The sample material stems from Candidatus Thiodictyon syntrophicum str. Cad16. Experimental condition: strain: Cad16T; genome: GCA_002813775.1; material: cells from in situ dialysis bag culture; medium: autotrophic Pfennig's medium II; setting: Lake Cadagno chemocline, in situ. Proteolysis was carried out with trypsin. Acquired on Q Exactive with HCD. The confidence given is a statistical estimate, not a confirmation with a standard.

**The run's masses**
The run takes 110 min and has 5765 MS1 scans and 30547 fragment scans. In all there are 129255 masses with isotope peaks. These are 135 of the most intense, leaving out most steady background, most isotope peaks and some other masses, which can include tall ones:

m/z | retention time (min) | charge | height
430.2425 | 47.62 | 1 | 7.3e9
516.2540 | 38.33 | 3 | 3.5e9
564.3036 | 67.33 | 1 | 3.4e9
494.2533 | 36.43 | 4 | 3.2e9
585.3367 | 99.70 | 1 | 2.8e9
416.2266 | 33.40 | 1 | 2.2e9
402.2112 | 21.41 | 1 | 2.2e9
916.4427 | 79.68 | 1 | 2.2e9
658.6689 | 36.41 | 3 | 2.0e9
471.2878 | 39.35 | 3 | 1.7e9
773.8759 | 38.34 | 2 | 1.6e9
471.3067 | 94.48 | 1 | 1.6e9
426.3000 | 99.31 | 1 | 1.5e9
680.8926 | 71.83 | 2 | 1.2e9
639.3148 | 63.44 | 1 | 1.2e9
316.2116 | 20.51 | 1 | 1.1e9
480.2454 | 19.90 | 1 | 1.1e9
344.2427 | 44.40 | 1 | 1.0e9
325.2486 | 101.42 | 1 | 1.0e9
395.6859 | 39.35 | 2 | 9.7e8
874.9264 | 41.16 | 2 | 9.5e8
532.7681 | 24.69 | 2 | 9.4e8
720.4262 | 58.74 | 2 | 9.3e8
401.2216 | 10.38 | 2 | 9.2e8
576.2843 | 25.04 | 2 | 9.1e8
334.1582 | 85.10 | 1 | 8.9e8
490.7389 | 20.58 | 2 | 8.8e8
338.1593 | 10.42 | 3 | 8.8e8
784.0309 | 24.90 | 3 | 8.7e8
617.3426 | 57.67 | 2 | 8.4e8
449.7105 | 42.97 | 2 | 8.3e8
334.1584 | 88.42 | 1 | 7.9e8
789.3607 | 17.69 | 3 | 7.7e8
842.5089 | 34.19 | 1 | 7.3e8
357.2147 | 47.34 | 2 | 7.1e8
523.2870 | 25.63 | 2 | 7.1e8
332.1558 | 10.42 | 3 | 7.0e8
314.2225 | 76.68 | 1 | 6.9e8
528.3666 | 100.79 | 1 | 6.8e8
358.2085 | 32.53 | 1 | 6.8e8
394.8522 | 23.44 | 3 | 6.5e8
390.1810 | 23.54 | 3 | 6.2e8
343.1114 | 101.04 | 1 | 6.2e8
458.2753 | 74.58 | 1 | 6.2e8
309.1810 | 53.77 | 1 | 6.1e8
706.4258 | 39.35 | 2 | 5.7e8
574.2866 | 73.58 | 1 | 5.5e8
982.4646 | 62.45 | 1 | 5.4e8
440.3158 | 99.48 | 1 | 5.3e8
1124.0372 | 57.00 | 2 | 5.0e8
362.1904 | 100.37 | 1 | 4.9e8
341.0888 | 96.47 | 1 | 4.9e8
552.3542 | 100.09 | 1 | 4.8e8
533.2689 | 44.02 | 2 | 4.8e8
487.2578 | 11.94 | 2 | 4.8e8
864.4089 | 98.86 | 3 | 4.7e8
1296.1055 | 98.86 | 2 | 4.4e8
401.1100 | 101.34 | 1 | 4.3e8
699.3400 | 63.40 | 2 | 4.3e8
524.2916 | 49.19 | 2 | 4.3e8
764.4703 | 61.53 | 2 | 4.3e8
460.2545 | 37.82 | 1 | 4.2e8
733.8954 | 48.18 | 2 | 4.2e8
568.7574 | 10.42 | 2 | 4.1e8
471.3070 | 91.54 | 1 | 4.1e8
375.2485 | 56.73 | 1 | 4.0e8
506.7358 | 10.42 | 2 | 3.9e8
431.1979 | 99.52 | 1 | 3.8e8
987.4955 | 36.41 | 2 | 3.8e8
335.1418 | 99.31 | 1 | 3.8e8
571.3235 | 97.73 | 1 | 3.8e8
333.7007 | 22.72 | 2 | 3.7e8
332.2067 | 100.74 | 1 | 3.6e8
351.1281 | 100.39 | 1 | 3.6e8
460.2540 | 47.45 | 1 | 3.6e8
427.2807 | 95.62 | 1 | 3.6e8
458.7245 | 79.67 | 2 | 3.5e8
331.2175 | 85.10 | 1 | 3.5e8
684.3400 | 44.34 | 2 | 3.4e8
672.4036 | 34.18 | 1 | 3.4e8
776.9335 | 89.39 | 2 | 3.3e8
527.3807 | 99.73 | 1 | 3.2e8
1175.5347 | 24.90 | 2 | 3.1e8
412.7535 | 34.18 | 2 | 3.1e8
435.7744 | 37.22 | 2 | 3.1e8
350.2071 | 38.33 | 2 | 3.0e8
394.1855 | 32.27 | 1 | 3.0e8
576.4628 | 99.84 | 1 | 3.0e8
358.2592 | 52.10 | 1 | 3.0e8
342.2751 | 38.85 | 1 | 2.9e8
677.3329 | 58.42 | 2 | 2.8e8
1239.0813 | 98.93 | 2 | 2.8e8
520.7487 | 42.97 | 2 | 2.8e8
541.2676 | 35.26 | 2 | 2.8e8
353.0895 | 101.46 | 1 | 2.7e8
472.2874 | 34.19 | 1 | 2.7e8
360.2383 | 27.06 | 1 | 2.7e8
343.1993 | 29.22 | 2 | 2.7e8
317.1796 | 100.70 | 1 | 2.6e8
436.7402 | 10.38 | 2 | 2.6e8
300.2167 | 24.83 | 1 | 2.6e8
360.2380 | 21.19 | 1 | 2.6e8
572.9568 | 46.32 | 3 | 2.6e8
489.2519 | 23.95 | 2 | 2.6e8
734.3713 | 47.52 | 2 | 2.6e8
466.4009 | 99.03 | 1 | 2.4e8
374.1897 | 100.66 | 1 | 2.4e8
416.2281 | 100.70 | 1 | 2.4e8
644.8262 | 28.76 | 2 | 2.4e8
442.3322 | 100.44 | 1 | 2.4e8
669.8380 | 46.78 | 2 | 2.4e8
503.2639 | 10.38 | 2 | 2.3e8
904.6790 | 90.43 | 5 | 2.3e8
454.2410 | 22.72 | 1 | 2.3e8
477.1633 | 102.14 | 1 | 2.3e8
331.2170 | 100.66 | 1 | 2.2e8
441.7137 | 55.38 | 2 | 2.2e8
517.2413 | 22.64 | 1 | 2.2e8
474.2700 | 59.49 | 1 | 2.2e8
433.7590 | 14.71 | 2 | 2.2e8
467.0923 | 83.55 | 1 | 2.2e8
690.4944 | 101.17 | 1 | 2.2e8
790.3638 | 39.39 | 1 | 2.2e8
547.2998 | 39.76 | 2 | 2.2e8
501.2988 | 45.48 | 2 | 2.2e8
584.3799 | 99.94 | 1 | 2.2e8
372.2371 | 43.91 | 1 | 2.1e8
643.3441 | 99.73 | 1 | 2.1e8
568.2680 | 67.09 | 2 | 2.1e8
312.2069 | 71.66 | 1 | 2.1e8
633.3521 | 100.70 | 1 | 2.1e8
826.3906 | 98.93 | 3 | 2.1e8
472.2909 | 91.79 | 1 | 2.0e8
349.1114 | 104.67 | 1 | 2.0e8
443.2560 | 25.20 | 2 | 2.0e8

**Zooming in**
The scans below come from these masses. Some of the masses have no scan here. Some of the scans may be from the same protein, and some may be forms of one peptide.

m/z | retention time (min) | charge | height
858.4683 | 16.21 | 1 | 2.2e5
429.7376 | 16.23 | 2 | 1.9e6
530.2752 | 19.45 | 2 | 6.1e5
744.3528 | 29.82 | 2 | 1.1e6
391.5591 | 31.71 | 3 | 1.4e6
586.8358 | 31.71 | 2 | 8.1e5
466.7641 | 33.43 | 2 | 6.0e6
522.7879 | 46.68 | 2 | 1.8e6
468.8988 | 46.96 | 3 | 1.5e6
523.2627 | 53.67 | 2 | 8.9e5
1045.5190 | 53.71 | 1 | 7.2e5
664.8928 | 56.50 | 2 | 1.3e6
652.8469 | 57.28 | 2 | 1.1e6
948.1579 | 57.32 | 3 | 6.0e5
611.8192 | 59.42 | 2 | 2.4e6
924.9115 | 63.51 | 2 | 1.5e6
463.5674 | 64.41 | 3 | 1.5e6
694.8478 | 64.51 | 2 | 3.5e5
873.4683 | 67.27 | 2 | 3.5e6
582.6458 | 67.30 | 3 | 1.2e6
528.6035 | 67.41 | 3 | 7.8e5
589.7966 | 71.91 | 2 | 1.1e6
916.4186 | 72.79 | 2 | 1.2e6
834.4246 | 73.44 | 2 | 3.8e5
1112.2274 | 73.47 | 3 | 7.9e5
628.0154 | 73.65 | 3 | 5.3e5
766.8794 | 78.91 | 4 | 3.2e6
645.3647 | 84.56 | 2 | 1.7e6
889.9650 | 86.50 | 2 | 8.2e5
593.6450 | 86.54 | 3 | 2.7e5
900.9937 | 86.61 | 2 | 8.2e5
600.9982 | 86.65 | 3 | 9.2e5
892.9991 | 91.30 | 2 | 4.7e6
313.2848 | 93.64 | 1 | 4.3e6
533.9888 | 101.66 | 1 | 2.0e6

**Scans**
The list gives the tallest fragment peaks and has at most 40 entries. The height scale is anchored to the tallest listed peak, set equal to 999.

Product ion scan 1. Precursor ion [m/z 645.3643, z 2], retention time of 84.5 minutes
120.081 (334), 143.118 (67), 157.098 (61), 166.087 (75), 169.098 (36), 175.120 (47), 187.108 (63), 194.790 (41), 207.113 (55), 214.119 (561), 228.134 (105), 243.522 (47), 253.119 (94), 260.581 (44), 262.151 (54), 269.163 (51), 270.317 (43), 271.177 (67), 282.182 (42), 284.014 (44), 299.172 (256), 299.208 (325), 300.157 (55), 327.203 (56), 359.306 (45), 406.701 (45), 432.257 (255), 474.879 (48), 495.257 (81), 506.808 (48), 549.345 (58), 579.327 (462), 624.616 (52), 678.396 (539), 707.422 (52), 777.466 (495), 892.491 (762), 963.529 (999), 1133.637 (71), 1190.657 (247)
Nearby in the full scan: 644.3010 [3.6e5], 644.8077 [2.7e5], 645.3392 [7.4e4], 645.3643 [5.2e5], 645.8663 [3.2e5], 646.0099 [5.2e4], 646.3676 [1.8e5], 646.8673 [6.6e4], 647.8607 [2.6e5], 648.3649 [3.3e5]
Labelled peaks: y(1) = 175.120; y(2) = 262.151; y(4) = 432.257; y(5) = 579.327; y(6) = 678.396; y(7) = 777.466; y(8) = 892.491; y(9) = 963.529; y(11) = 1133.637; y(12) = 1190.657; b(2) = 157.098; b(3) = 214.119; b(4) = 327.203; b(6)-H2O = 495.257; a(4) = 299.208; int. GGL = 228.134; int. GGLA = 299.172; int. LAD = 300.157; F immonium = 120.081
Peptide call: VGGLADVVFGISR
ID confidence: high, 99%
Other contenders: none
Protein: Glycogen synthase (glgA, A0A2K8U7K7, Candidatus Thiodictyon)

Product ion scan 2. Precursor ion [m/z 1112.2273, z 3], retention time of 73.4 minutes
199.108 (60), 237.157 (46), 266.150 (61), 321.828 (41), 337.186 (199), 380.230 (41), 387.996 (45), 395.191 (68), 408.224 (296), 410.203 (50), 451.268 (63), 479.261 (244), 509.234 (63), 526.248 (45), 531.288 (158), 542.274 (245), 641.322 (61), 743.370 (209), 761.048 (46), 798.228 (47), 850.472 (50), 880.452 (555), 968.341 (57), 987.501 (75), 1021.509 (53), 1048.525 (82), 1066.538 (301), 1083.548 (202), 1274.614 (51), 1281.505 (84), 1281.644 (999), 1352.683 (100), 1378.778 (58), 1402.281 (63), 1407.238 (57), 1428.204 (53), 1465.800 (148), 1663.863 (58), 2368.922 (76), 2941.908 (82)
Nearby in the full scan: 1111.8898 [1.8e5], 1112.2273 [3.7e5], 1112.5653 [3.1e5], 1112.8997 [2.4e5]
Labelled peaks: y(5) = 531.288; y(5)²⁺ = 266.150; y(7) = 743.370; y(11) = 1083.548; y(11)²⁺ = 542.274; y(13) = 1281.644; y(13)²⁺ = 641.322; y(14) = 1352.683; y(19)²⁺ = 880.452; y(22)²⁺ = 1021.509; b(5) = 526.248; b(11) = 1066.538; b(11)-H2O = 1048.525; b(13)-H2O = 1274.614; int. PT = 199.108; int. PPAA = 337.186; int. PEPA = 395.191; int. PPAAA = 408.224; int. PPAAAA = 479.261; int. PEPAN = 509.234
Peptide call: ALDPEPASATLPEPANPPAAAAPTPTAAPDAAVDR isolated at M+1
ID confidence: fairly high, 90%
Other contenders: none
Protein: Glycogen synthase (glgA, A0A2K8U7K7, Candidatus Thiodictyon)

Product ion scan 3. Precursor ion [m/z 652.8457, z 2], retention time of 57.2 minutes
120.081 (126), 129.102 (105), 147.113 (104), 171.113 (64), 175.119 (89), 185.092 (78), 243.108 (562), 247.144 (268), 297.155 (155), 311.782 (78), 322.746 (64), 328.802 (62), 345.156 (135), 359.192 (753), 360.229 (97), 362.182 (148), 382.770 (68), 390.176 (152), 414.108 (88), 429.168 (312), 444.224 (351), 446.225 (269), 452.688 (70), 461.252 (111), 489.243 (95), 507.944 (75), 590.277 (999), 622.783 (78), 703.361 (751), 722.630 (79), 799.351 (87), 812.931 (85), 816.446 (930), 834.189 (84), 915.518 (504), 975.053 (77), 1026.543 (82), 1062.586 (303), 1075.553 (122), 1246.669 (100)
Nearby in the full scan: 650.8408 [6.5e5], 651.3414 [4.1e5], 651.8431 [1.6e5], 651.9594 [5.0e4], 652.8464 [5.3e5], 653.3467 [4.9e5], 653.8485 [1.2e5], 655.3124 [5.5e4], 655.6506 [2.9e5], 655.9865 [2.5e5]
Labelled peaks: y(1) = 147.113; y(3) = 359.192; y(4) = 446.225; y(6) = 590.277; y(7) = 703.361; y(8) = 816.446; y(9) = 915.518; y(10) = 1062.586; b(3) = 243.108; b(4) = 390.176; b(5) = 489.243; y(1)-H2O = 129.102; a(4) = 362.182; a(5) = 461.252; int. LG = 171.113; int. SP = 185.092; int. FV = 247.144; int. FVL = 360.229; F immonium = 120.081
Peptide call: GGQFVLLGSSPDK
ID confidence: high, 99%
Other contenders: none
Protein: Glycogen synthase (glgA, A0A2K8U7K7, Candidatus Thiodictyon)

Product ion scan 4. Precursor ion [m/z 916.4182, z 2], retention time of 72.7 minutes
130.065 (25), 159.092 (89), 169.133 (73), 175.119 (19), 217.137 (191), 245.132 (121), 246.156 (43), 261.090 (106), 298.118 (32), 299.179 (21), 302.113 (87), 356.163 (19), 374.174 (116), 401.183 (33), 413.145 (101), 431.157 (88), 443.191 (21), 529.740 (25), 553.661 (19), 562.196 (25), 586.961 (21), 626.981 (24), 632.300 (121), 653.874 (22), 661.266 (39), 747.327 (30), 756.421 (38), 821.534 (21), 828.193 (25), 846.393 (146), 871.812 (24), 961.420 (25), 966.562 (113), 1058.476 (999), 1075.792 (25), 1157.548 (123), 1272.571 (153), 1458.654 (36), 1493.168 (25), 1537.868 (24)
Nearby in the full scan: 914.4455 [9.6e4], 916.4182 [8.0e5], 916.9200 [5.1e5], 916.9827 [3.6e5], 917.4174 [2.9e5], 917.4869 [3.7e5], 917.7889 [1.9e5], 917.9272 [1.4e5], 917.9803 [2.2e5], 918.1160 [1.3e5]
Labelled peaks: y(1) = 175.119; y(2) = 246.156; y(5) = 632.300; y(6) = 747.327; y(7) = 846.393; y(8) = 961.420; y(9) = 1058.476; y(9)²⁺ = 529.740; y(10) = 1157.548; y(11) = 1272.571; y(12) = 1458.654; b(2) = 245.132; b(3) = 374.174; b(3)-H2O = 356.163; a(2) = 217.137; int. ME = 261.090; int. WD = 302.113; int. WDV = 401.183; int. EWD-H2O = 413.145; int. EWD = 431.157; int. MEWD = 562.196; W immonium = 159.092
Peptide call: IMEWDVPDVDEQEAR
ID confidence: fairly high, 90%
Other contenders: none
Protein: Uncharacterized protein (THSYN_31240, A0A2K8UIP1, Candidatus Thiodictyon)

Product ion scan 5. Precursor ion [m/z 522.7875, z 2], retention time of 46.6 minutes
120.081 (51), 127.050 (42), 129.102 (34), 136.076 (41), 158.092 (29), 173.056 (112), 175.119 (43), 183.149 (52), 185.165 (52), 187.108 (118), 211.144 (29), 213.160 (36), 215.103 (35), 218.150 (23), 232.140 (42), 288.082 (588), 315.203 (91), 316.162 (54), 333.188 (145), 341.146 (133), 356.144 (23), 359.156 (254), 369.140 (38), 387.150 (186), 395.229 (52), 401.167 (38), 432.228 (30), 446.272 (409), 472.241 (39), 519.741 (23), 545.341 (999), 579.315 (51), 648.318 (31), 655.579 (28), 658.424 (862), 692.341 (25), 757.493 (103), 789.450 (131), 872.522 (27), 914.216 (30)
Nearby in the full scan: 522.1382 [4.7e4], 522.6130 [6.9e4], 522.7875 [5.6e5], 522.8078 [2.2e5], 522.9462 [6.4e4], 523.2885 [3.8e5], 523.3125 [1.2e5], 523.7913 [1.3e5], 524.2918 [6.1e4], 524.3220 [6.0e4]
Labelled peaks: y(1) = 175.119; y(2) = 232.140; y(3) = 333.188; y(4) = 446.272; y(5) = 545.341; y(6) = 658.424; y(7) = 757.493; y(8) = 872.522; b(2) = 173.056; b(3) = 288.082; b(4) = 387.150; y(1)-NH3 = 158.092; y(3)-NH3 = 316.162; b(4)-H2O = 369.140; a(4) = 359.156; int. VI-CO = 185.165; int. DV-CO = 187.108; int. VI = 213.160; int. DV = 215.103
Peptide call: GDDVIVITGR
ID confidence: high, 99%
Other contenders: none
Protein: Large ribosomal subunit protein uL24 (rplX, A0A2K8UDJ7, Candidatus Thiodictyon)

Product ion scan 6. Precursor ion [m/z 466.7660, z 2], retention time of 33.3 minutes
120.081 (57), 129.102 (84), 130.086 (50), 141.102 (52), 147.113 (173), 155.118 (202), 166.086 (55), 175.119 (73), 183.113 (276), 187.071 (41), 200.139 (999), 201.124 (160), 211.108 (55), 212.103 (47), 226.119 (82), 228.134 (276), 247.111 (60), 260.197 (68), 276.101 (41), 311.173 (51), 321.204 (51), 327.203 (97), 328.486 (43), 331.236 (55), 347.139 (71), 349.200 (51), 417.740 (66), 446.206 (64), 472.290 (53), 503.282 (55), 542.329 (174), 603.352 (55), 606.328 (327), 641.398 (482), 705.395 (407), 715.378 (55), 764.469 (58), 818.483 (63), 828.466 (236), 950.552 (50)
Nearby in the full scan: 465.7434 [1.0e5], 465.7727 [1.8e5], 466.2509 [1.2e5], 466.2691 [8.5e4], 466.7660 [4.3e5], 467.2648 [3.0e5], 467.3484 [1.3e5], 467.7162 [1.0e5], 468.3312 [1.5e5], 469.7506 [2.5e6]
Labelled peaks: y(1) = 147.113; y(2) = 260.197; y(3) = 331.236; y(5) = 606.328; y(6) = 705.395; y(7) = 818.483; b(2) = 228.134; b(3) = 327.203; y(1)-H2O = 129.102; y(1)-NH3 = 130.086; y(5)-CH4SO = 542.329; y(6)-CH4SO = 641.398; b(2)-NH3 = 211.108; a(2) = 200.139; int. VM[+15.9949] = 247.111; int. M[+15.9949]Q = 276.101; int. M[+15.9949]QA = 347.139; int. VM[+15.9949]QA = 446.206
Peptide call: NLVM[+15.9949]QALK
ID confidence: high, 99%
Other contenders: none
Protein: Uncharacterized protein (THSYN_31240, A0A2K8UIP1, Candidatus Thiodictyon)

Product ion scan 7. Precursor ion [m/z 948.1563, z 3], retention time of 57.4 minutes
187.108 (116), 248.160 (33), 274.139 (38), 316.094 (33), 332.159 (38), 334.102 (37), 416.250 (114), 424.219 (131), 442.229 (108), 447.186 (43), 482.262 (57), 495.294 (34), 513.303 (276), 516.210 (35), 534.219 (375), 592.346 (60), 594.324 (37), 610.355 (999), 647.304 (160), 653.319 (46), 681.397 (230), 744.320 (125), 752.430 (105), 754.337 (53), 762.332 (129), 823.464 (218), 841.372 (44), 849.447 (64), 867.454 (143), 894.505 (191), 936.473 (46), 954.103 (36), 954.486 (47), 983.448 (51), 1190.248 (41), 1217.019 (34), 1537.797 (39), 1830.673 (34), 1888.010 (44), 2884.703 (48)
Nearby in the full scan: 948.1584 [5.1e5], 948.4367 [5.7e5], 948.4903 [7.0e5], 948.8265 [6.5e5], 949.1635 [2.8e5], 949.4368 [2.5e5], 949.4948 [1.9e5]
Labelled peaks: y(2) = 248.160; y(4) = 416.250; y(5) = 513.303; y(6) = 610.355; y(7) = 681.397; y(8) = 752.430; y(9) = 823.464; y(10) = 894.505; b(3) = 274.139; b(5) = 442.229; b(9) = 867.454; b(10) = 954.486; y(5)-H2O = 495.294; y(6)-H2O = 592.346; b(5)-H2O = 424.219; b(9)-H2O = 849.447; b(10)-H2O = 936.473; int. PAPSQI = 594.324
Peptide call: TATPAPSQISPQGGPTTDAAVAAAAPPPATK
ID confidence: fairly high, 90%
Other contenders: none
Protein: Glycogen synthase (glgA, A0A2K8U7K7, Candidatus Thiodictyon)

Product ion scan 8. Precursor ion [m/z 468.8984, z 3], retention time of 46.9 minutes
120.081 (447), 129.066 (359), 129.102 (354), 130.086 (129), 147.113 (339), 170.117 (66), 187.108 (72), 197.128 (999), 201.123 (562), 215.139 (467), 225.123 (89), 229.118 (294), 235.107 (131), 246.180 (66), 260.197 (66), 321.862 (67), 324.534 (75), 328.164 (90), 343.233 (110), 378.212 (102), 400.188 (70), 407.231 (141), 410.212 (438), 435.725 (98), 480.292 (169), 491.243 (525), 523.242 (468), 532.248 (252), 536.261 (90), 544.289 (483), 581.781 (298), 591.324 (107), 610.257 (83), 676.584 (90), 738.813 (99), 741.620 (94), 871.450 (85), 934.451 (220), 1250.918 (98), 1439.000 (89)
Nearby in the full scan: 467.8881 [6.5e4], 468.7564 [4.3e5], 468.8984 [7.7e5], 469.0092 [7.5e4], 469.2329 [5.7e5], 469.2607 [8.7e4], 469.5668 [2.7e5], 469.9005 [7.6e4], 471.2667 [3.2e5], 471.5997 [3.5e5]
Labelled peaks: y(1) = 147.113; y(2) = 260.197; y(3) = 407.231; y(4) = 544.289; y(6)²⁺ = 410.212; y(7) = 934.451; y(8)²⁺ = 532.248; y(9)²⁺ = 581.781; y(1)-H2O = 129.102; y(1)-NH3 = 130.086; y(3)-CH4SO = 343.233; y(4)-CH4SO = 480.292; y(5)-NH3²⁺ = 328.164; y(6)-CH4SO²⁺ = 378.212; y(8)-H2O²⁺ = 523.242; b(2)-H2O = 225.123; a(2) = 215.139; int. VE-CO = 201.123; int. VE = 229.118; F immonium = 120.081
Peptide call: EIVEDFQHM[+15.9949]LK
ID confidence: high, 99%
Other contenders: none
Protein: Uncharacterized protein (THSYN_31240, A0A2K8UIP1, Candidatus Thiodictyon)

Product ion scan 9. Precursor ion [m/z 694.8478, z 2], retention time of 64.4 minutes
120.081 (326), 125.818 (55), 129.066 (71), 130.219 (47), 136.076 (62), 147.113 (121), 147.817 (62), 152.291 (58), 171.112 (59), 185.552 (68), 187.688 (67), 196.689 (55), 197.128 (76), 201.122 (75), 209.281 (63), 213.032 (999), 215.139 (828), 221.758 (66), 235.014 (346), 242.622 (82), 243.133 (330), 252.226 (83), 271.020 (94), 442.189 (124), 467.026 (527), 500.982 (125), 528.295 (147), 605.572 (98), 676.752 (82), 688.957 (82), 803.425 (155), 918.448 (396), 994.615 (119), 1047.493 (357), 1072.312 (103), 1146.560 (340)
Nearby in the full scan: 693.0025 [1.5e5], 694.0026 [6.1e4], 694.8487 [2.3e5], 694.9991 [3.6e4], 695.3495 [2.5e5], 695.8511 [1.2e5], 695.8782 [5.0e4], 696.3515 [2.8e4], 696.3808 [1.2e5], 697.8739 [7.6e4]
Relative to scan 8, the neutral mass is about 15.99 Da lighter. Shared peaks include that scan's y(1). Moved by the same mass: scan 8's y(4) to 528.295, y(7) to 918.448.
Labelled peaks: y(1) = 147.113; y(4) = 528.295; y(6) = 803.425; y(7) = 918.448; y(8) = 1047.493; y(9) = 1146.560; b(2) = 243.133; a(2) = 215.139; F immonium = 120.081
Peptide call: EIVEDFQHMLK
ID confidence: high, 99%
Other contenders: none
Protein: Uncharacterized protein (THSYN_31240, A0A2K8UIP1, Candidatus Thiodictyon)

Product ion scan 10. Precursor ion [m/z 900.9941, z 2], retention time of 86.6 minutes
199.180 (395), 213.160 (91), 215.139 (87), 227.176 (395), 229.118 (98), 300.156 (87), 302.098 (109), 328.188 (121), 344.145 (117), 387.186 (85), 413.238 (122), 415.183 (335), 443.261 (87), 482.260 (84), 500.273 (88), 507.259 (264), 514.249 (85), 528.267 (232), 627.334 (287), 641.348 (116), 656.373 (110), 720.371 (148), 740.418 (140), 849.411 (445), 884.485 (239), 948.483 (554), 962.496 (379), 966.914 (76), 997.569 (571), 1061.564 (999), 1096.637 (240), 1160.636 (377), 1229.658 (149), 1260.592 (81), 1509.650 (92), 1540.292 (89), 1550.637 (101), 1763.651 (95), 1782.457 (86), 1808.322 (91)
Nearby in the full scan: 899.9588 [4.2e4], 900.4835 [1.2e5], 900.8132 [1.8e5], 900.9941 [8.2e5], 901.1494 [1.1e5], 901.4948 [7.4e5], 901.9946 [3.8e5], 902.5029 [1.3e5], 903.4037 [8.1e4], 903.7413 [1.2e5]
Labelled peaks: y(4) = 507.259; y(6) = 720.371; y(7) = 849.411; y(8) = 948.483; y(9) = 1061.564; y(10) = 1160.636; b(2) = 227.176; b(4) = 413.238; b(5) = 528.267; b(6) = 641.348; b(7) = 740.418; y(4)-CH4SO = 443.261; y(6)-CH4SO = 656.373; y(8)-CH4SO = 884.485; y(9)-CH4SO = 997.569; y(10)-CH4SO = 1096.637; a(2) = 199.180; a(5) = 500.273; int. LV = 213.160; int. DL = 229.118; int. LAD = 300.156; int. ADD = 302.098; int. DLV = 328.188; int. DDL = 344.145; int. LADD = 415.183
Peptide call: LLADDLVLVENVNM[+15.9949]VK
ID confidence: high, 99%
Other contenders: none
Protein: Large ribosomal subunit protein uL24 (rplX, A0A2K8UDJ7, Candidatus Thiodictyon)

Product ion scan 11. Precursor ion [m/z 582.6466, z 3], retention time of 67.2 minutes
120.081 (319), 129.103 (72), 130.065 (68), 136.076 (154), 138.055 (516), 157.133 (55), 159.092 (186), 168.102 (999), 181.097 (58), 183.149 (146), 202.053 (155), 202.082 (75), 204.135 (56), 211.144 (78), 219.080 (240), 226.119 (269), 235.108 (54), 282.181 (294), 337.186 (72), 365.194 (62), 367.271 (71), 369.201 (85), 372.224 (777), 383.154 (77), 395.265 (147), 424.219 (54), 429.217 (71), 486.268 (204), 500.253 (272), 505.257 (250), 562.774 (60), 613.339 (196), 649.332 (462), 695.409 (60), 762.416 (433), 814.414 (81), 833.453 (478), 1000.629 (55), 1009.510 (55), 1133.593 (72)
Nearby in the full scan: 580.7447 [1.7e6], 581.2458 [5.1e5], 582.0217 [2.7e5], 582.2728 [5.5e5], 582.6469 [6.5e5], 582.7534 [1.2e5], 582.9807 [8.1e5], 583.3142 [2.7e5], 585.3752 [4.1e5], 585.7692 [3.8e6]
Labelled peaks: y(3) = 372.224; y(4) = 486.268; y(5) = 649.332; y(6) = 762.416; y(7) = 833.453; y(10) = 1133.593; b(2) = 219.080; b(4) = 429.217; b(5) = 500.253; b(6) = 613.339; b(8) = 814.414; y(1)-H2O = 129.103; int. PL-CO = 183.149; int. SN = 202.082; int. PL = 211.144; int. PQ = 226.119; int. PLA = 282.181; int. PLAI = 395.265; Y immonium = 136.076
Peptide call: AM[+15.9949]PLAISNVALYNPQK
ID confidence: high, 99%
Other contenders: none
Protein: Large ribosomal subunit protein uL24 (rplX, A0A2K8UDJ7, Candidatus Thiodictyon)

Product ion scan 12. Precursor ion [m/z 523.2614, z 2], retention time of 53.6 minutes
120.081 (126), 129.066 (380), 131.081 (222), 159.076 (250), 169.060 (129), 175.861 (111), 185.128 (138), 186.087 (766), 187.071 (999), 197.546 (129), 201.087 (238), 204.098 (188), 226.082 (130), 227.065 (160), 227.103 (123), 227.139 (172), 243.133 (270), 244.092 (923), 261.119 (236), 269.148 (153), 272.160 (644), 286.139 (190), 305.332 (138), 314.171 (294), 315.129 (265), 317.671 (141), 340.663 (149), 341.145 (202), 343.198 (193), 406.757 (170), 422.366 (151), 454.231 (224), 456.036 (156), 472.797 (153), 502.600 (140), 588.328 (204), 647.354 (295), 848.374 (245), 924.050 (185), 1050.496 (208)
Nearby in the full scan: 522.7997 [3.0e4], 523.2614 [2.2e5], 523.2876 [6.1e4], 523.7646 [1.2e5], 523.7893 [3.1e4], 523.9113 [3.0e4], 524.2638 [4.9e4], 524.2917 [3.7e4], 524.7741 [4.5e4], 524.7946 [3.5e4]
Labelled peaks: y(2) = 204.098; y(3) = 261.119; b(2) = 159.076; b(3) = 272.160; b(4) = 343.198; y(2)-H2O = 186.087; y(2)-NH3 = 187.071; y(3)-NH3 = 244.092; y(4)-NH3 = 315.129; b(5)-H2O = 454.231; a(2) = 131.081; int. AG = 129.066; int. AL = 185.128; int. AE = 201.087; int. EI = 243.133; int. LAE = 314.171
Peptide call: SALAEIEAGQG
ID confidence: fairly high, 85%
Other contenders: none
Protein: Uncharacterized protein (THSYN_31240, A0A2K8UIP1, Candidatus Thiodictyon)

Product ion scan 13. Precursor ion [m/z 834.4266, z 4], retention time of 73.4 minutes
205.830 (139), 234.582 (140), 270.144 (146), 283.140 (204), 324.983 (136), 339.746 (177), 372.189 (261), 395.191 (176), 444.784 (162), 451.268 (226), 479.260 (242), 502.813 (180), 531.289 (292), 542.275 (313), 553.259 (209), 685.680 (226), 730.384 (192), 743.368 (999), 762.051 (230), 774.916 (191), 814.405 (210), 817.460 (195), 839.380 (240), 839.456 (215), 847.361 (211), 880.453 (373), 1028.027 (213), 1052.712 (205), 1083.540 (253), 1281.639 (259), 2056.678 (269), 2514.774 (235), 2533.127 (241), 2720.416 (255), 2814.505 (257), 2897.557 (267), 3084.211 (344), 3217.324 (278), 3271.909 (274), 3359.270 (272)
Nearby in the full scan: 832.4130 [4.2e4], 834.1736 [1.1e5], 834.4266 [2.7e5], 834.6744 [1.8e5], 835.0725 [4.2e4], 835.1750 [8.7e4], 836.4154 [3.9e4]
Labelled peaks: y(5) = 531.289; y(7) = 743.368; y(7)²⁺ = 372.189; y(8) = 814.405; y(11) = 1083.540; y(11)²⁺ = 542.275; y(13) = 1281.639; y(19)²⁺ = 880.453; int. APT = 270.144; int. PAN = 283.140; int. PEPA = 395.191; int. PPAAAA = 479.260; int. PEPASA = 553.259
Peptide call: ALDPEPASATLPEPANPPAAAAPTPTAAPDAAVDR isolated at M+1
ID confidence: low, 55%
Other contenders: none
Protein: Glycogen synthase (glgA, A0A2K8U7K7, Candidatus Thiodictyon), if the peptide is right

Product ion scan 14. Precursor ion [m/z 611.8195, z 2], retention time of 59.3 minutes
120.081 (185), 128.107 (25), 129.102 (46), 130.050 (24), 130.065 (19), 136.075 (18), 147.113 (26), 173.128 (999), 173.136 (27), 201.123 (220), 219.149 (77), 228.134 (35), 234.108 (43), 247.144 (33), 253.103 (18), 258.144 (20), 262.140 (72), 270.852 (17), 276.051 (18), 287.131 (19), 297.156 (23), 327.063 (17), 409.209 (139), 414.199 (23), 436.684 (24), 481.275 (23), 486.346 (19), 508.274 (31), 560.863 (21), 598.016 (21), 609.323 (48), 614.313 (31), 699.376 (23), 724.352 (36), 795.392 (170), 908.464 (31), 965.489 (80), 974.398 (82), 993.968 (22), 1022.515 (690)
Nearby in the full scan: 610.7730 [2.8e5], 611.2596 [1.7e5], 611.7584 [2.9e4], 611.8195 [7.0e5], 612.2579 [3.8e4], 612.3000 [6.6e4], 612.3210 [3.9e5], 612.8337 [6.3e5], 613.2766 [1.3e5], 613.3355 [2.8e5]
Labelled peaks: y(1) = 147.113; y(2) = 262.140; y(3) = 409.209; y(4) = 508.274; y(5) = 609.323; y(6) = 724.352; y(7) = 795.392; y(8) = 908.464; y(9) = 965.489; y(10) = 1022.515; b(2) = 201.123; b(3) = 258.144; b(7) = 614.313; y(1)-H2O = 129.102; b(4)-H2O = 297.156; b(6)-H2O = 481.275; a(2) = 173.128; int. VF-CO = 219.149; int. GGL = 228.134; int. VF = 247.144; F immonium = 120.081
Peptide call: TVGGLADTVFDK
ID confidence: high, 99%
Other contenders: none
Protein: Glycogen synthase (glgA, A0A2K8U7K7, Candidatus Thiodictyon)

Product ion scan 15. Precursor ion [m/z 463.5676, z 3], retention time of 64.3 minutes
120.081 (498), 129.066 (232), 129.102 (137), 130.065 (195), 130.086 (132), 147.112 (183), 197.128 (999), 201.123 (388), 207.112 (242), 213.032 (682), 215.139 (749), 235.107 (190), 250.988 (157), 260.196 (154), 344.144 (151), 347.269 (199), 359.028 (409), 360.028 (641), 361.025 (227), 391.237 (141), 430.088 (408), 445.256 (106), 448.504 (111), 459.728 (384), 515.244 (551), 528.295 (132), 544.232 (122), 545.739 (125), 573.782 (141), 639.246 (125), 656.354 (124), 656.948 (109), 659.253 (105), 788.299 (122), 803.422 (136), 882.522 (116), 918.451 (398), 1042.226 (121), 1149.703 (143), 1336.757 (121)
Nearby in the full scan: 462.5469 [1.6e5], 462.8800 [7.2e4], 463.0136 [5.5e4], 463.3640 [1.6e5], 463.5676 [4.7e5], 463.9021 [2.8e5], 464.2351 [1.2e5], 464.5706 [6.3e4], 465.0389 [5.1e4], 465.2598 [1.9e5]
Same neutral mass as scan 9, in a different charge state and at about the same time. Shared peaks include that scan's y(1), y(4), y(6) and y(7).
Labelled peaks: y(1) = 147.112; y(2) = 260.196; y(3) = 391.237; y(4) = 528.295; y(5) = 656.354; y(6) = 803.422; y(7) = 918.451; y(7)²⁺ = 459.728; y(9)²⁺ = 573.782; y(1)-H2O = 129.102; y(1)-NH3 = 130.086; y(8)-H2O²⁺ = 515.244; a(2) = 215.139; int. VED = 344.144; int. FQHM = 544.232; F immonium = 120.081
Peptide call: EIVEDFQHMLK
ID confidence: high, 99%
Other contenders: none
Protein: Uncharacterized protein (THSYN_31240, A0A2K8UIP1, Candidatus Thiodictyon)

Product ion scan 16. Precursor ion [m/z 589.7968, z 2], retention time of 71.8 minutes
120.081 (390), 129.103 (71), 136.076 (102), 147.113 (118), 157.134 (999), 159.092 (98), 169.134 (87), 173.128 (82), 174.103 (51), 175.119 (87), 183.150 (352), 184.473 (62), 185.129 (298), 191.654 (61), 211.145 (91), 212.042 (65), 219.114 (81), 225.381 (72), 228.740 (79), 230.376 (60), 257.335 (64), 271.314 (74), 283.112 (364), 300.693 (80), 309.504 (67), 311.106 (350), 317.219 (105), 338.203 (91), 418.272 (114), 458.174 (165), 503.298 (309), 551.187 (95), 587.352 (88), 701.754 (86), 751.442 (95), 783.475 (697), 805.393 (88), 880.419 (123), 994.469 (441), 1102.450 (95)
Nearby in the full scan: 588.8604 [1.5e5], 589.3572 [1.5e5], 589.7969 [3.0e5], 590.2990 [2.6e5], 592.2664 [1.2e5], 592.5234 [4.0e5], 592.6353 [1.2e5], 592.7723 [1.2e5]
Labelled peaks: y(1) = 147.113; y(3) = 317.219; y(4) = 503.298; y(7) = 880.419; y(8) = 994.469; b(2) = 185.129; y(1)-H2O = 129.103; a(2) = 157.134; F immonium = 120.081; W immonium = 159.092
Peptide call: AINDDFWGLK
ID confidence: fairly high, 85%
Other contenders: none
Protein: Glycogen synthase (glgA, A0A2K8U7K7, Candidatus Thiodictyon)

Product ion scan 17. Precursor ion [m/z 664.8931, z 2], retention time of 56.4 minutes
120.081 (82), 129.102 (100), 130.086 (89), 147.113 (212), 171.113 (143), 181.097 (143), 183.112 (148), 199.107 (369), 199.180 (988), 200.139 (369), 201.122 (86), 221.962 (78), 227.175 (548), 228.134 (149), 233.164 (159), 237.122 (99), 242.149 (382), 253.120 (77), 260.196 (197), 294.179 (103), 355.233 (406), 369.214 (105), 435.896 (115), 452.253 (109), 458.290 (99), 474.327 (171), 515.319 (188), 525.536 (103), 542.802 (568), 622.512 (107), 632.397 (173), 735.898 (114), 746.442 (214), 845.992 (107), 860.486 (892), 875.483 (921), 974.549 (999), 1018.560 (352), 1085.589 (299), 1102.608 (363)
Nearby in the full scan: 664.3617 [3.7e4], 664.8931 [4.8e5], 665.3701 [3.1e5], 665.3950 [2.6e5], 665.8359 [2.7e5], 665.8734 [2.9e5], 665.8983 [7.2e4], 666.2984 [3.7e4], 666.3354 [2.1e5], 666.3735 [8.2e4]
Labelled peaks: y(1) = 147.113; y(2) = 260.196; y(4) = 474.327; y(6) = 632.397; y(7) = 746.442; y(8) = 875.483; y(9) = 974.549; y(10) = 1102.608; b(2) = 227.175; b(3) = 355.233; y(1)-H2O = 129.102; y(1)-NH3 = 130.086; y(10)-NH3 = 1085.589; y(10)-H2O²⁺ = 542.802; a(2) = 199.180; int. QV-CO = 200.139; int. QV = 228.134; int. LQ = 242.149
Peptide call: LLQVENGTTILK
ID confidence: high, 99%
Other contenders: none
Protein: Polyphosphate kinase 2 (THSYN_31235, A0A2K8UIT6, Candidatus Thiodictyon)

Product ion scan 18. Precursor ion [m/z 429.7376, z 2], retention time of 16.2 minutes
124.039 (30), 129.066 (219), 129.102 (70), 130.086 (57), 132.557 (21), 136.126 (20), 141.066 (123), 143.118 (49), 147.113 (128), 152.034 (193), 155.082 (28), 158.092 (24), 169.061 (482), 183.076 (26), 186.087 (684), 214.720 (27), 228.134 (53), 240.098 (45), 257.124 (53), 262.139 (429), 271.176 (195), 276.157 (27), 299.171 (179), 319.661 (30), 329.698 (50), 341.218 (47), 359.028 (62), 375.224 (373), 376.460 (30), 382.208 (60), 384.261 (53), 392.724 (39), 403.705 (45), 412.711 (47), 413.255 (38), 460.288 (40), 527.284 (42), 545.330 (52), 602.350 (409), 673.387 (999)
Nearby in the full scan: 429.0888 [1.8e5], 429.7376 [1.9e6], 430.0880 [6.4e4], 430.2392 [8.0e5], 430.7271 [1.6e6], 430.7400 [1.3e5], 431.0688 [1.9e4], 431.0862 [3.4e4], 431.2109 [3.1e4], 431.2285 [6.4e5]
Labelled peaks: y(1) = 147.113; y(2) = 262.139; y(3) = 375.224; y(5) = 545.330; y(6) = 602.350; y(7) = 673.387; b(2) = 186.087; b(3) = 257.124; y(1)-H2O = 129.102; y(1)-NH3 = 130.086; b(2)-NH3 = 169.061; b(3)-NH3 = 240.098; a(2) = 158.092; int. AG = 129.066; int. GGI = 228.134; int. AGGI = 299.171; int. GGII = 341.218
Peptide call: GQAGGIIDK
ID confidence: high, 99%
Other contenders: none
Protein: Large ribosomal subunit protein uL24 (rplX, A0A2K8UDJ7, Candidatus Thiodictyon)

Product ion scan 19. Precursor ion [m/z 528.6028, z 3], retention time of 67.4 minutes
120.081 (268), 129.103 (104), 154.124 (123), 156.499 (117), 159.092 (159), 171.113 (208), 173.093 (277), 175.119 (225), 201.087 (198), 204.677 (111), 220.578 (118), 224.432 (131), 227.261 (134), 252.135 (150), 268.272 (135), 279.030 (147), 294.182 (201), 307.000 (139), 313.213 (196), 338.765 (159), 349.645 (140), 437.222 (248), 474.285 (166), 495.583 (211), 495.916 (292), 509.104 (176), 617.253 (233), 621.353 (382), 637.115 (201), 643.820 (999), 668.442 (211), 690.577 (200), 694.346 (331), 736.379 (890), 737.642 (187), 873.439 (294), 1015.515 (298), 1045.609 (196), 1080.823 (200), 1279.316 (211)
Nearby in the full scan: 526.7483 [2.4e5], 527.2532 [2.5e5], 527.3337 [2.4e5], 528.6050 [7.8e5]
Labelled peaks: y(1) = 175.119; y(3) = 474.285; y(4) = 621.353; y(5) = 736.379; y(6) = 873.439; y(6)²⁺ = 437.222; y(8) = 1015.515; y(11)²⁺ = 643.820; y(12)²⁺ = 694.346; y(13)³⁺ = 495.583; int. TA = 173.093; int. AE = 201.087; F immonium = 120.081; W immonium = 159.092; y(13)³⁺ isotope = 495.916
Peptide call: VPTAAEAAHDFLWR
ID confidence: high, 99%
Other contenders: none
Protein: Polyphosphate kinase 2 (THSYN_31235, A0A2K8UIT6, Candidatus Thiodictyon)

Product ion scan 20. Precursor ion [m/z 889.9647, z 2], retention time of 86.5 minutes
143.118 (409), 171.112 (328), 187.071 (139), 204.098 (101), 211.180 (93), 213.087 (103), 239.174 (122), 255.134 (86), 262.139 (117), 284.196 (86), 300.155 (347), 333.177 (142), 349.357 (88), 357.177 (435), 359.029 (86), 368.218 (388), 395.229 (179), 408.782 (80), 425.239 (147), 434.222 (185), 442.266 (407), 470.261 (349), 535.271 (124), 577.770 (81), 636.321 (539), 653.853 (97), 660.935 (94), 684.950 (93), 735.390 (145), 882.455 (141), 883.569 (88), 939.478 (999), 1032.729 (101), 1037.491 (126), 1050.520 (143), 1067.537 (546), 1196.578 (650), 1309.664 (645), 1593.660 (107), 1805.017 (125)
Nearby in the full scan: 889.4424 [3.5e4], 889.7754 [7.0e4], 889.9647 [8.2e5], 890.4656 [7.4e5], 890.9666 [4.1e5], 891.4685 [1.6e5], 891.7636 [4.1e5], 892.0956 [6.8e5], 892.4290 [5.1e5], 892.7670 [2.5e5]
Labelled peaks: y(2) = 262.139; y(3) = 333.177; y(4) = 434.222; y(5) = 535.271; y(6) = 636.321; y(7) = 735.390; y(8) = 882.455; y(9) = 939.478; y(10) = 1067.537; y(11) = 1196.578; y(12) = 1309.664; b(2) = 171.112; b(3) = 300.155; b(4) = 357.177; b(5) = 470.261; a(2) = 143.118; a(5) = 442.266; int. EG = 187.071; int. GLL = 284.196
Peptide call: GIEGLLEQGFVTTTADK
ID confidence: high, 99%
Other contenders: none
Protein: NADH-quinone oxidoreductase subunit B (nuoB, A0A2K8UE94, Candidatus Thiodictyon)

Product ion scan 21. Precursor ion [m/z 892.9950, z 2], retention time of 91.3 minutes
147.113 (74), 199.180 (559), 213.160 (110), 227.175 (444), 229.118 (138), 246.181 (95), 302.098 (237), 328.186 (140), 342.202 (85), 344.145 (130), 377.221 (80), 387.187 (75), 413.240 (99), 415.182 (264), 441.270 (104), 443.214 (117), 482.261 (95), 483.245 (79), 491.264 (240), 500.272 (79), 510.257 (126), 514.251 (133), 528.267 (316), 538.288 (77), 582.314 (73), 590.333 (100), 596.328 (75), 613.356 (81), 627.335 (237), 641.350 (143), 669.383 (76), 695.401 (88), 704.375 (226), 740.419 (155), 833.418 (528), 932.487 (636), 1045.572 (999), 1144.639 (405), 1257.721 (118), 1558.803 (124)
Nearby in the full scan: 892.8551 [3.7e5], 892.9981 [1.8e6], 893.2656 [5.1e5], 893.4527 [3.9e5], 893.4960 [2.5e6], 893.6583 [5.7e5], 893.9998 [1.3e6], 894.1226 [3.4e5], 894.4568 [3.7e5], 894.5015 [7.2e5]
Against scan 10, the neutral mass is about 16.00 Da lighter. Recurring here: that scan's b(2), b(4), b(5), b(6) and b(7). Moved by the same mass: that scan's y(4) to 491.264, y(6) to 704.375, y(7) to 833.418, y(8) to 932.487, y(9) to 1045.572.
Labelled peaks: y(1) = 147.113; y(2) = 246.181; y(3) = 377.221; y(4) = 491.264; y(5) = 590.333; y(6) = 704.375; y(7) = 833.418; y(8) = 932.487; y(9) = 1045.572; y(10) = 1144.639; y(11) = 1257.721; y(14) = 1558.803; b(2) = 227.175; b(4) = 413.240; b(5) = 528.267; b(6) = 641.350; b(7) = 740.419; b(5)-H2O = 510.257; a(2) = 199.180; a(5) = 500.272; a(6) = 613.356; int. LV = 213.160; int. DL = 229.118; int. ADD = 302.098; int. DLV = 328.186; int. LVE = 342.202; int. DDL = 344.145; int. LADD = 415.182; int. DLVL = 441.270; int. DDLV = 443.214
Peptide call: LLADDLVLVENVNMVK
ID confidence: high, 99%
Other contenders: none
Protein: Large ribosomal subunit protein uL24 (rplX, A0A2K8UDJ7, Candidatus Thiodictyon)

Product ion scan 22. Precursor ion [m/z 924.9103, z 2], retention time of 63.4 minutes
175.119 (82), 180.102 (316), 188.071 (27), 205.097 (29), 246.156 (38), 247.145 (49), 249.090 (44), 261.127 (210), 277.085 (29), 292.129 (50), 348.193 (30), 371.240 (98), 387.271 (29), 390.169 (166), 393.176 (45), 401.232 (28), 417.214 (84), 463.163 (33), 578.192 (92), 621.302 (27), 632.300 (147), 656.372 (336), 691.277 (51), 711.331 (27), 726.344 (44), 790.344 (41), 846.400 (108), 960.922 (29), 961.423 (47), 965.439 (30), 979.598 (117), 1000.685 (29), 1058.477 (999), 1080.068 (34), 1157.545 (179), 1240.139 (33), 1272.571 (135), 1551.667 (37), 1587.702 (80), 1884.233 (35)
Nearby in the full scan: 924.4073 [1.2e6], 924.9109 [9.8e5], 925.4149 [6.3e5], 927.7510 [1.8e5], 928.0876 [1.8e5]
Labelled peaks: y(1) = 175.119; y(2) = 246.156; y(5) = 632.300; y(7) = 846.400; y(8) = 961.423; y(9) = 1058.477; y(10) = 1157.545; y(11) = 1272.571; y(13) = 1587.702; b(2) = 261.127; b(3) = 390.169; b(5) = 691.277; b(6) = 790.344; b(6)-CH4SO = 726.344; int. M[+15.9949]E-CO = 249.090; int. M[+15.9949]E = 277.085; int. M[+15.9949]EW = 463.163; int. M[+15.9949]EWD = 578.192
Peptide call: IM[+15.9949]EWDVPDVDEQEAR isolated at M+1
ID confidence: high, 99%
Other contenders: none
Protein: Uncharacterized protein (THSYN_31240, A0A2K8UIP1, Candidatus Thiodictyon)

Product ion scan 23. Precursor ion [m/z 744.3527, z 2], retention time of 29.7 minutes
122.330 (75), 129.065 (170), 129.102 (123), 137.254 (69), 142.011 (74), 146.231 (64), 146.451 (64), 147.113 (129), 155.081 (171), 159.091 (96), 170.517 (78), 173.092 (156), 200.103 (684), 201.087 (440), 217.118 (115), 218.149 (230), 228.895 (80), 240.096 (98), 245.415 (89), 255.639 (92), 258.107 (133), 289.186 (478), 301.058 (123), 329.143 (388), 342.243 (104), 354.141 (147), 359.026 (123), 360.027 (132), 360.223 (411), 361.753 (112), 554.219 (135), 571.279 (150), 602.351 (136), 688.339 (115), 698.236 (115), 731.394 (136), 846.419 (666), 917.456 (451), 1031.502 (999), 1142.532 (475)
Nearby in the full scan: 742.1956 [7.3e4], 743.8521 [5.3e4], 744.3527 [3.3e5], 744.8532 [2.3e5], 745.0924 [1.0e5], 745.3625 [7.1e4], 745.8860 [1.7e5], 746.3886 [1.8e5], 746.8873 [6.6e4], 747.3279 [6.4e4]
Labelled peaks: y(1) = 147.113; y(2) = 218.149; y(3) = 289.186; y(4) = 360.223; y(6) = 602.351; y(7) = 731.394; y(8) = 846.419; y(9) = 917.456; y(10) = 1031.502; b(2) = 129.065; b(3) = 200.103; b(4) = 329.143; y(1)-H2O = 129.102; y(11)-NH3 = 1142.532; y(11)-H2O²⁺ = 571.279; b(6)-NH3 = 554.219; int. AE-CO = 173.092; int. AE = 201.087; int. EQ-H2O = 240.096; int. EQ = 258.107
Peptide call: GAAEQNADEELAAAK
ID confidence: high, 99%
Other contenders: none
Protein: Polyphosphate kinase 2 (THSYN_31235, A0A2K8UIT6, Candidatus Thiodictyon)

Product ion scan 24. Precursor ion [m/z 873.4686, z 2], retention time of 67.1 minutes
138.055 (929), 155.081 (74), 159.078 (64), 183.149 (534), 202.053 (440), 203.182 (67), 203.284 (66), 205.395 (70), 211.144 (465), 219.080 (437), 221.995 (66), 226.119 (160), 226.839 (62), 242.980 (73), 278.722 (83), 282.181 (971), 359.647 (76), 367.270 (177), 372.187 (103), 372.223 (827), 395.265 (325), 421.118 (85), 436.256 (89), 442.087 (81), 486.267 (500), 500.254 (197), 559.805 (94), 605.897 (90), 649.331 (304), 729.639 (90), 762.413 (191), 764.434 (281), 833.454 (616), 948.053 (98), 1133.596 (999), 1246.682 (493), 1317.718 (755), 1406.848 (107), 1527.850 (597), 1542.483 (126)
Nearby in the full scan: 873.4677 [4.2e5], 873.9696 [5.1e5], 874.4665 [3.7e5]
The same neutral mass as scan 11, in a different charge state and at about the same time. Shared peaks include scan 11's b(2), b(5), y(3), y(4), y(5), y(6), y(7) and y(10).
Labelled peaks: y(3) = 372.223; y(4) = 486.267; y(5) = 649.331; y(6) = 762.413; y(7) = 833.454; y(10) = 1133.596; y(11) = 1246.682; y(12) = 1317.718; y(14) = 1527.850; y(14)²⁺ = 764.434; b(2) = 219.080; b(5) = 500.254; b(2)-CH4SO = 155.081; b(5)-CH4SO = 436.256; int. PL-CO = 183.149; int. PL = 211.144; int. PQ = 226.119; int. PLA = 282.181; int. SNVA = 372.187; int. PLAI = 395.265
Peptide call: AM[+15.9949]PLAISNVALYNPQK
ID confidence: high, 99%
Other contenders: none
Protein: Large ribosomal subunit protein uL24 (rplX, A0A2K8UDJ7, Candidatus Thiodictyon)

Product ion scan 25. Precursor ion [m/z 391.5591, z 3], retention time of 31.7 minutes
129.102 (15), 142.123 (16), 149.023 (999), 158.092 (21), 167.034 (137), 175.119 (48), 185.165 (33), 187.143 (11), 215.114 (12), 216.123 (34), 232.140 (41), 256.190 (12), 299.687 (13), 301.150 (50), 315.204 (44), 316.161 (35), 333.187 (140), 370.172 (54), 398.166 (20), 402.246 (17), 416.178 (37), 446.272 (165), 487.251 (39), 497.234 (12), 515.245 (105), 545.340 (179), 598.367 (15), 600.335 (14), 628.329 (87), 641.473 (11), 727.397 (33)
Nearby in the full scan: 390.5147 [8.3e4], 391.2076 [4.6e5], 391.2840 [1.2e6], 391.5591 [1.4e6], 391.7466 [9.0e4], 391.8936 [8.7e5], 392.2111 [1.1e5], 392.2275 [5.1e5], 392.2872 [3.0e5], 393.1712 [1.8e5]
Compared with scan 5, this peptide measures about 128.10 Da heavier. The peaks in common include that scan's y(1), y(2), y(3), y(4) and y(5). Moved by the same mass: that scan's b(2) to 301.150 (b(3) here), b(3) to 416.178 (b(4) here), b(4) to 515.245 (b(5) here).
Labelled peaks: y(1) = 175.119; y(2) = 232.140; y(3) = 333.187; y(4) = 446.272; y(5) = 545.340; b(3) = 301.150; b(4) = 416.178; b(5) = 515.245; b(6) = 628.329; b(7) = 727.397; y(1)-NH3 = 158.092; y(2)-NH3 = 215.114; y(3)-NH3 = 316.161; b(4)-H2O = 398.166; b(5)-H2O = 497.234; a(5) = 487.251; a(6) = 600.335
Peptide call: KGDDVIVITGR
ID confidence: high, 99%
Other contenders: none
Protein: Large ribosomal subunit protein uL24 (rplX, A0A2K8UDJ7, Candidatus Thiodictyon)

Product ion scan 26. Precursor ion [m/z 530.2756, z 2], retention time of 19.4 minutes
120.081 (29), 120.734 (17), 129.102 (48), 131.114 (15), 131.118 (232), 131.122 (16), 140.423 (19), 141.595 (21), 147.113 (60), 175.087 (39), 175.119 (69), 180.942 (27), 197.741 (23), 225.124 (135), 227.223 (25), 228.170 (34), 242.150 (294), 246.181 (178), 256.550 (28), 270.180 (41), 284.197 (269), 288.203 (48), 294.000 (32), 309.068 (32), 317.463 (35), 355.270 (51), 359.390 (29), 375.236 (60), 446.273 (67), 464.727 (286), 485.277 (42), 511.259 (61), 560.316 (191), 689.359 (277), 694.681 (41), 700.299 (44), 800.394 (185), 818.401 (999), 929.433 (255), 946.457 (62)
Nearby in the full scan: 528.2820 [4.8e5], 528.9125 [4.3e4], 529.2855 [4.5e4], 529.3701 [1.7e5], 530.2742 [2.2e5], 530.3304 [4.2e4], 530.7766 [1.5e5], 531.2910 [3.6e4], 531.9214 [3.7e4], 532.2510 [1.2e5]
Labelled peaks: y(1) = 175.119; y(2) = 288.203; y(3) = 375.236; y(4) = 446.273; y(5) = 560.316; y(6) = 689.359; y(7) = 818.401; y(8) = 946.457; b(2) = 242.150; y(7)-H2O = 800.394; y(8)-NH3 = 929.433; y(8)-H2O²⁺ = 464.727; b(2)-NH3 = 225.124
Peptide call: LQEENASLR
ID confidence: high, 99%
Other contenders: none
Protein: TIGR02449 family protein (THSYN_00985, A0A2K8U267, Candidatus Thiodictyon)

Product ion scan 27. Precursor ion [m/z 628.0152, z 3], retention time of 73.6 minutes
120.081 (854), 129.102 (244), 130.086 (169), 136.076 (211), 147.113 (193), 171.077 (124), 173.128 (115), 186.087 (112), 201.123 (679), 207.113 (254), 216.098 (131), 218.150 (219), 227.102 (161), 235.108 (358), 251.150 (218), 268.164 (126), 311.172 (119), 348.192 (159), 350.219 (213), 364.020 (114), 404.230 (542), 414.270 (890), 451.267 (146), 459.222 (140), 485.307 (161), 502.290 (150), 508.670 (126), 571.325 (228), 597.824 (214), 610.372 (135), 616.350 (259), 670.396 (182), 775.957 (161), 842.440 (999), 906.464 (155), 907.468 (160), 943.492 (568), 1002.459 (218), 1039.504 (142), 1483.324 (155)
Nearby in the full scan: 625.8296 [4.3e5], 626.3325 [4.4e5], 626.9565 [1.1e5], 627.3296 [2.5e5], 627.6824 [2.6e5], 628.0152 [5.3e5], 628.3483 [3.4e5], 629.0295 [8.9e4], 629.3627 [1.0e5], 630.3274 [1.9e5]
Labelled peaks: y(1) = 147.113; y(2) = 218.150; y(4) = 414.270; y(5) = 485.307; y(6) = 616.350; y(8) = 842.440; y(9) = 943.492; b(2) = 216.098; y(1)-H2O = 129.102; y(1)-NH3 = 130.086; y(2)-NH3 = 201.123; b(3)-H2O = 311.172; b(4)-NH3 = 459.222; b(5)-H2O = 571.325; b(6)-H2O = 670.396; b(7)-H2O²⁺ = 404.230; int. PE = 227.102; int. HI = 251.150; int. APV = 268.164; int. SLF = 348.192; int. IVH = 350.219; int. VHIT = 451.267; F immonium = 120.081
Peptide call: QSLFIVHITPEMAPVAK isolated at M+1
ID confidence: high, 99%
Other contenders: none
Protein: Glycogen synthase (glgA, A0A2K8U7K7, Candidatus Thiodictyon)

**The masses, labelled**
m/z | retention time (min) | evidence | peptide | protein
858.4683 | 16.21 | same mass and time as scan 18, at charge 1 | GQAGGIIDK | rplX
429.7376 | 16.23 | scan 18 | GQAGGIIDK | rplX
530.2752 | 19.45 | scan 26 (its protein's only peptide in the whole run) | LQEENASLR | TIGR02449 family protein (A0A2K8U267) (rests on one peptide)
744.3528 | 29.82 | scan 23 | GAAEQNADEELAAAK | Polyphosphate kinase 2 (A0A2K8UIT6)
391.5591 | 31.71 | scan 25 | KGDDVIVITGR | rplX
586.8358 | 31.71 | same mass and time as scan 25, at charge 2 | KGDDVIVITGR | rplX
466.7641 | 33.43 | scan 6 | NLVM[+15.9949]QALK | Uncharacterized protein (A0A2K8UIP1)
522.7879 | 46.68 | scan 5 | GDDVIVITGR | rplX
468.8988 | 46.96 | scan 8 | EIVEDFQHM[+15.9949]LK | Uncharacterized protein (A0A2K8UIP1)
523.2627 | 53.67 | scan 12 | SALAEIEAGQG | Uncharacterized protein (A0A2K8UIP1)
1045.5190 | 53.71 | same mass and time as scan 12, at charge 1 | SALAEIEAGQG | Uncharacterized protein (A0A2K8UIP1)
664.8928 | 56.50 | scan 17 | LLQVENGTTILK | Polyphosphate kinase 2 (A0A2K8UIT6)
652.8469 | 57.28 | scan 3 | GGQFVLLGSSPDK | glgA
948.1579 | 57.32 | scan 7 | TATPAPSQISPQGGPTTDAAVAAAAPPPATK | glgA
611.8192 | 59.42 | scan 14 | TVGGLADTVFDK | glgA
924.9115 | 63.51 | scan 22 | IM[+15.9949]EWDVPDVDEQEAR isolated at M+1 | Uncharacterized protein (A0A2K8UIP1)
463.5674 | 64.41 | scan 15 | EIVEDFQHMLK | Uncharacterized protein (A0A2K8UIP1)
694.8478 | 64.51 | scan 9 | EIVEDFQHMLK | Uncharacterized protein (A0A2K8UIP1)
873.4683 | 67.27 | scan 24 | AM[+15.9949]PLAISNVALYNPQK | rplX
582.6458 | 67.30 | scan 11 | AM[+15.9949]PLAISNVALYNPQK | rplX
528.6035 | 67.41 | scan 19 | VPTAAEAAHDFLWR | Polyphosphate kinase 2 (A0A2K8UIT6)
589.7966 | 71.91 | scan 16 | AINDDFWGLK | glgA
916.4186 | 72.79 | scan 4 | IMEWDVPDVDEQEAR | Uncharacterized protein (A0A2K8UIP1)
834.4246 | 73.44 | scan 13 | ALDPEPASATLPEPANPPAAAAPTPTAAPDAAVDR isolated at M+1 (uncertain) | glgA, if the peptide is right
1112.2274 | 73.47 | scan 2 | ALDPEPASATLPEPANPPAAAAPTPTAAPDAAVDR isolated at M+1 | glgA
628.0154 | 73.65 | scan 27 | QSLFIVHITPEMAPVAK isolated at M+1 | glgA
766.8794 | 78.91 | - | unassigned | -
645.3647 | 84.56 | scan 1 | VGGLADVVFGISR | glgA
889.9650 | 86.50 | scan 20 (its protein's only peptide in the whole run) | GIEGLLEQGFVTTTADK | nuoB (rests on one peptide)
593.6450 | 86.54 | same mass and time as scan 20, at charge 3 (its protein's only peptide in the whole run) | GIEGLLEQGFVTTTADK | nuoB (rests on one peptide)
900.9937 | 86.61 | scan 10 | LLADDLVLVENVNM[+15.9949]VK | rplX
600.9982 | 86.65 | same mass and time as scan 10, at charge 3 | LLADDLVLVENVNM[+15.9949]VK | rplX
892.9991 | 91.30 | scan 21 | LLADDLVLVENVNMVK | rplX
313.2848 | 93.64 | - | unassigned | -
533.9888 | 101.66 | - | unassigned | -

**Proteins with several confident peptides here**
- Scans 1, 2, 3, 7, 14, 16 and 27: 7 peptides of Glycogen synthase (glgA, A0A2K8U7K7, Candidatus Thiodictyon). These scans cover residues 11-41, 137-171, 220-249, 549-571 and 628-639 of its 711 residues. Scan 13 may belong here too.
- Scans 4, 6, 8, 9, 12, 15 and 22: 4 peptides of Uncharacterized protein (THSYN_31240, A0A2K8UIP1, Candidatus Thiodictyon). These scans cover residues 18-28 and 33-66 of its 66 residues.
- Scans 5, 10, 11, 18, 21, 24 and 25: 5 peptides of Large ribosomal subunit protein uL24 (rplX, A0A2K8UDJ7, Candidatus Thiodictyon). These scans cover residues 6-16, 27-42 and 52-76 of its 105 residues.
- Scans 17, 19 and 23: 3 peptides of Polyphosphate kinase 2 (THSYN_31235, A0A2K8UIT6, Candidatus Thiodictyon). These scans cover residues 28-42, 95-108 and 157-168 of its 287 residues.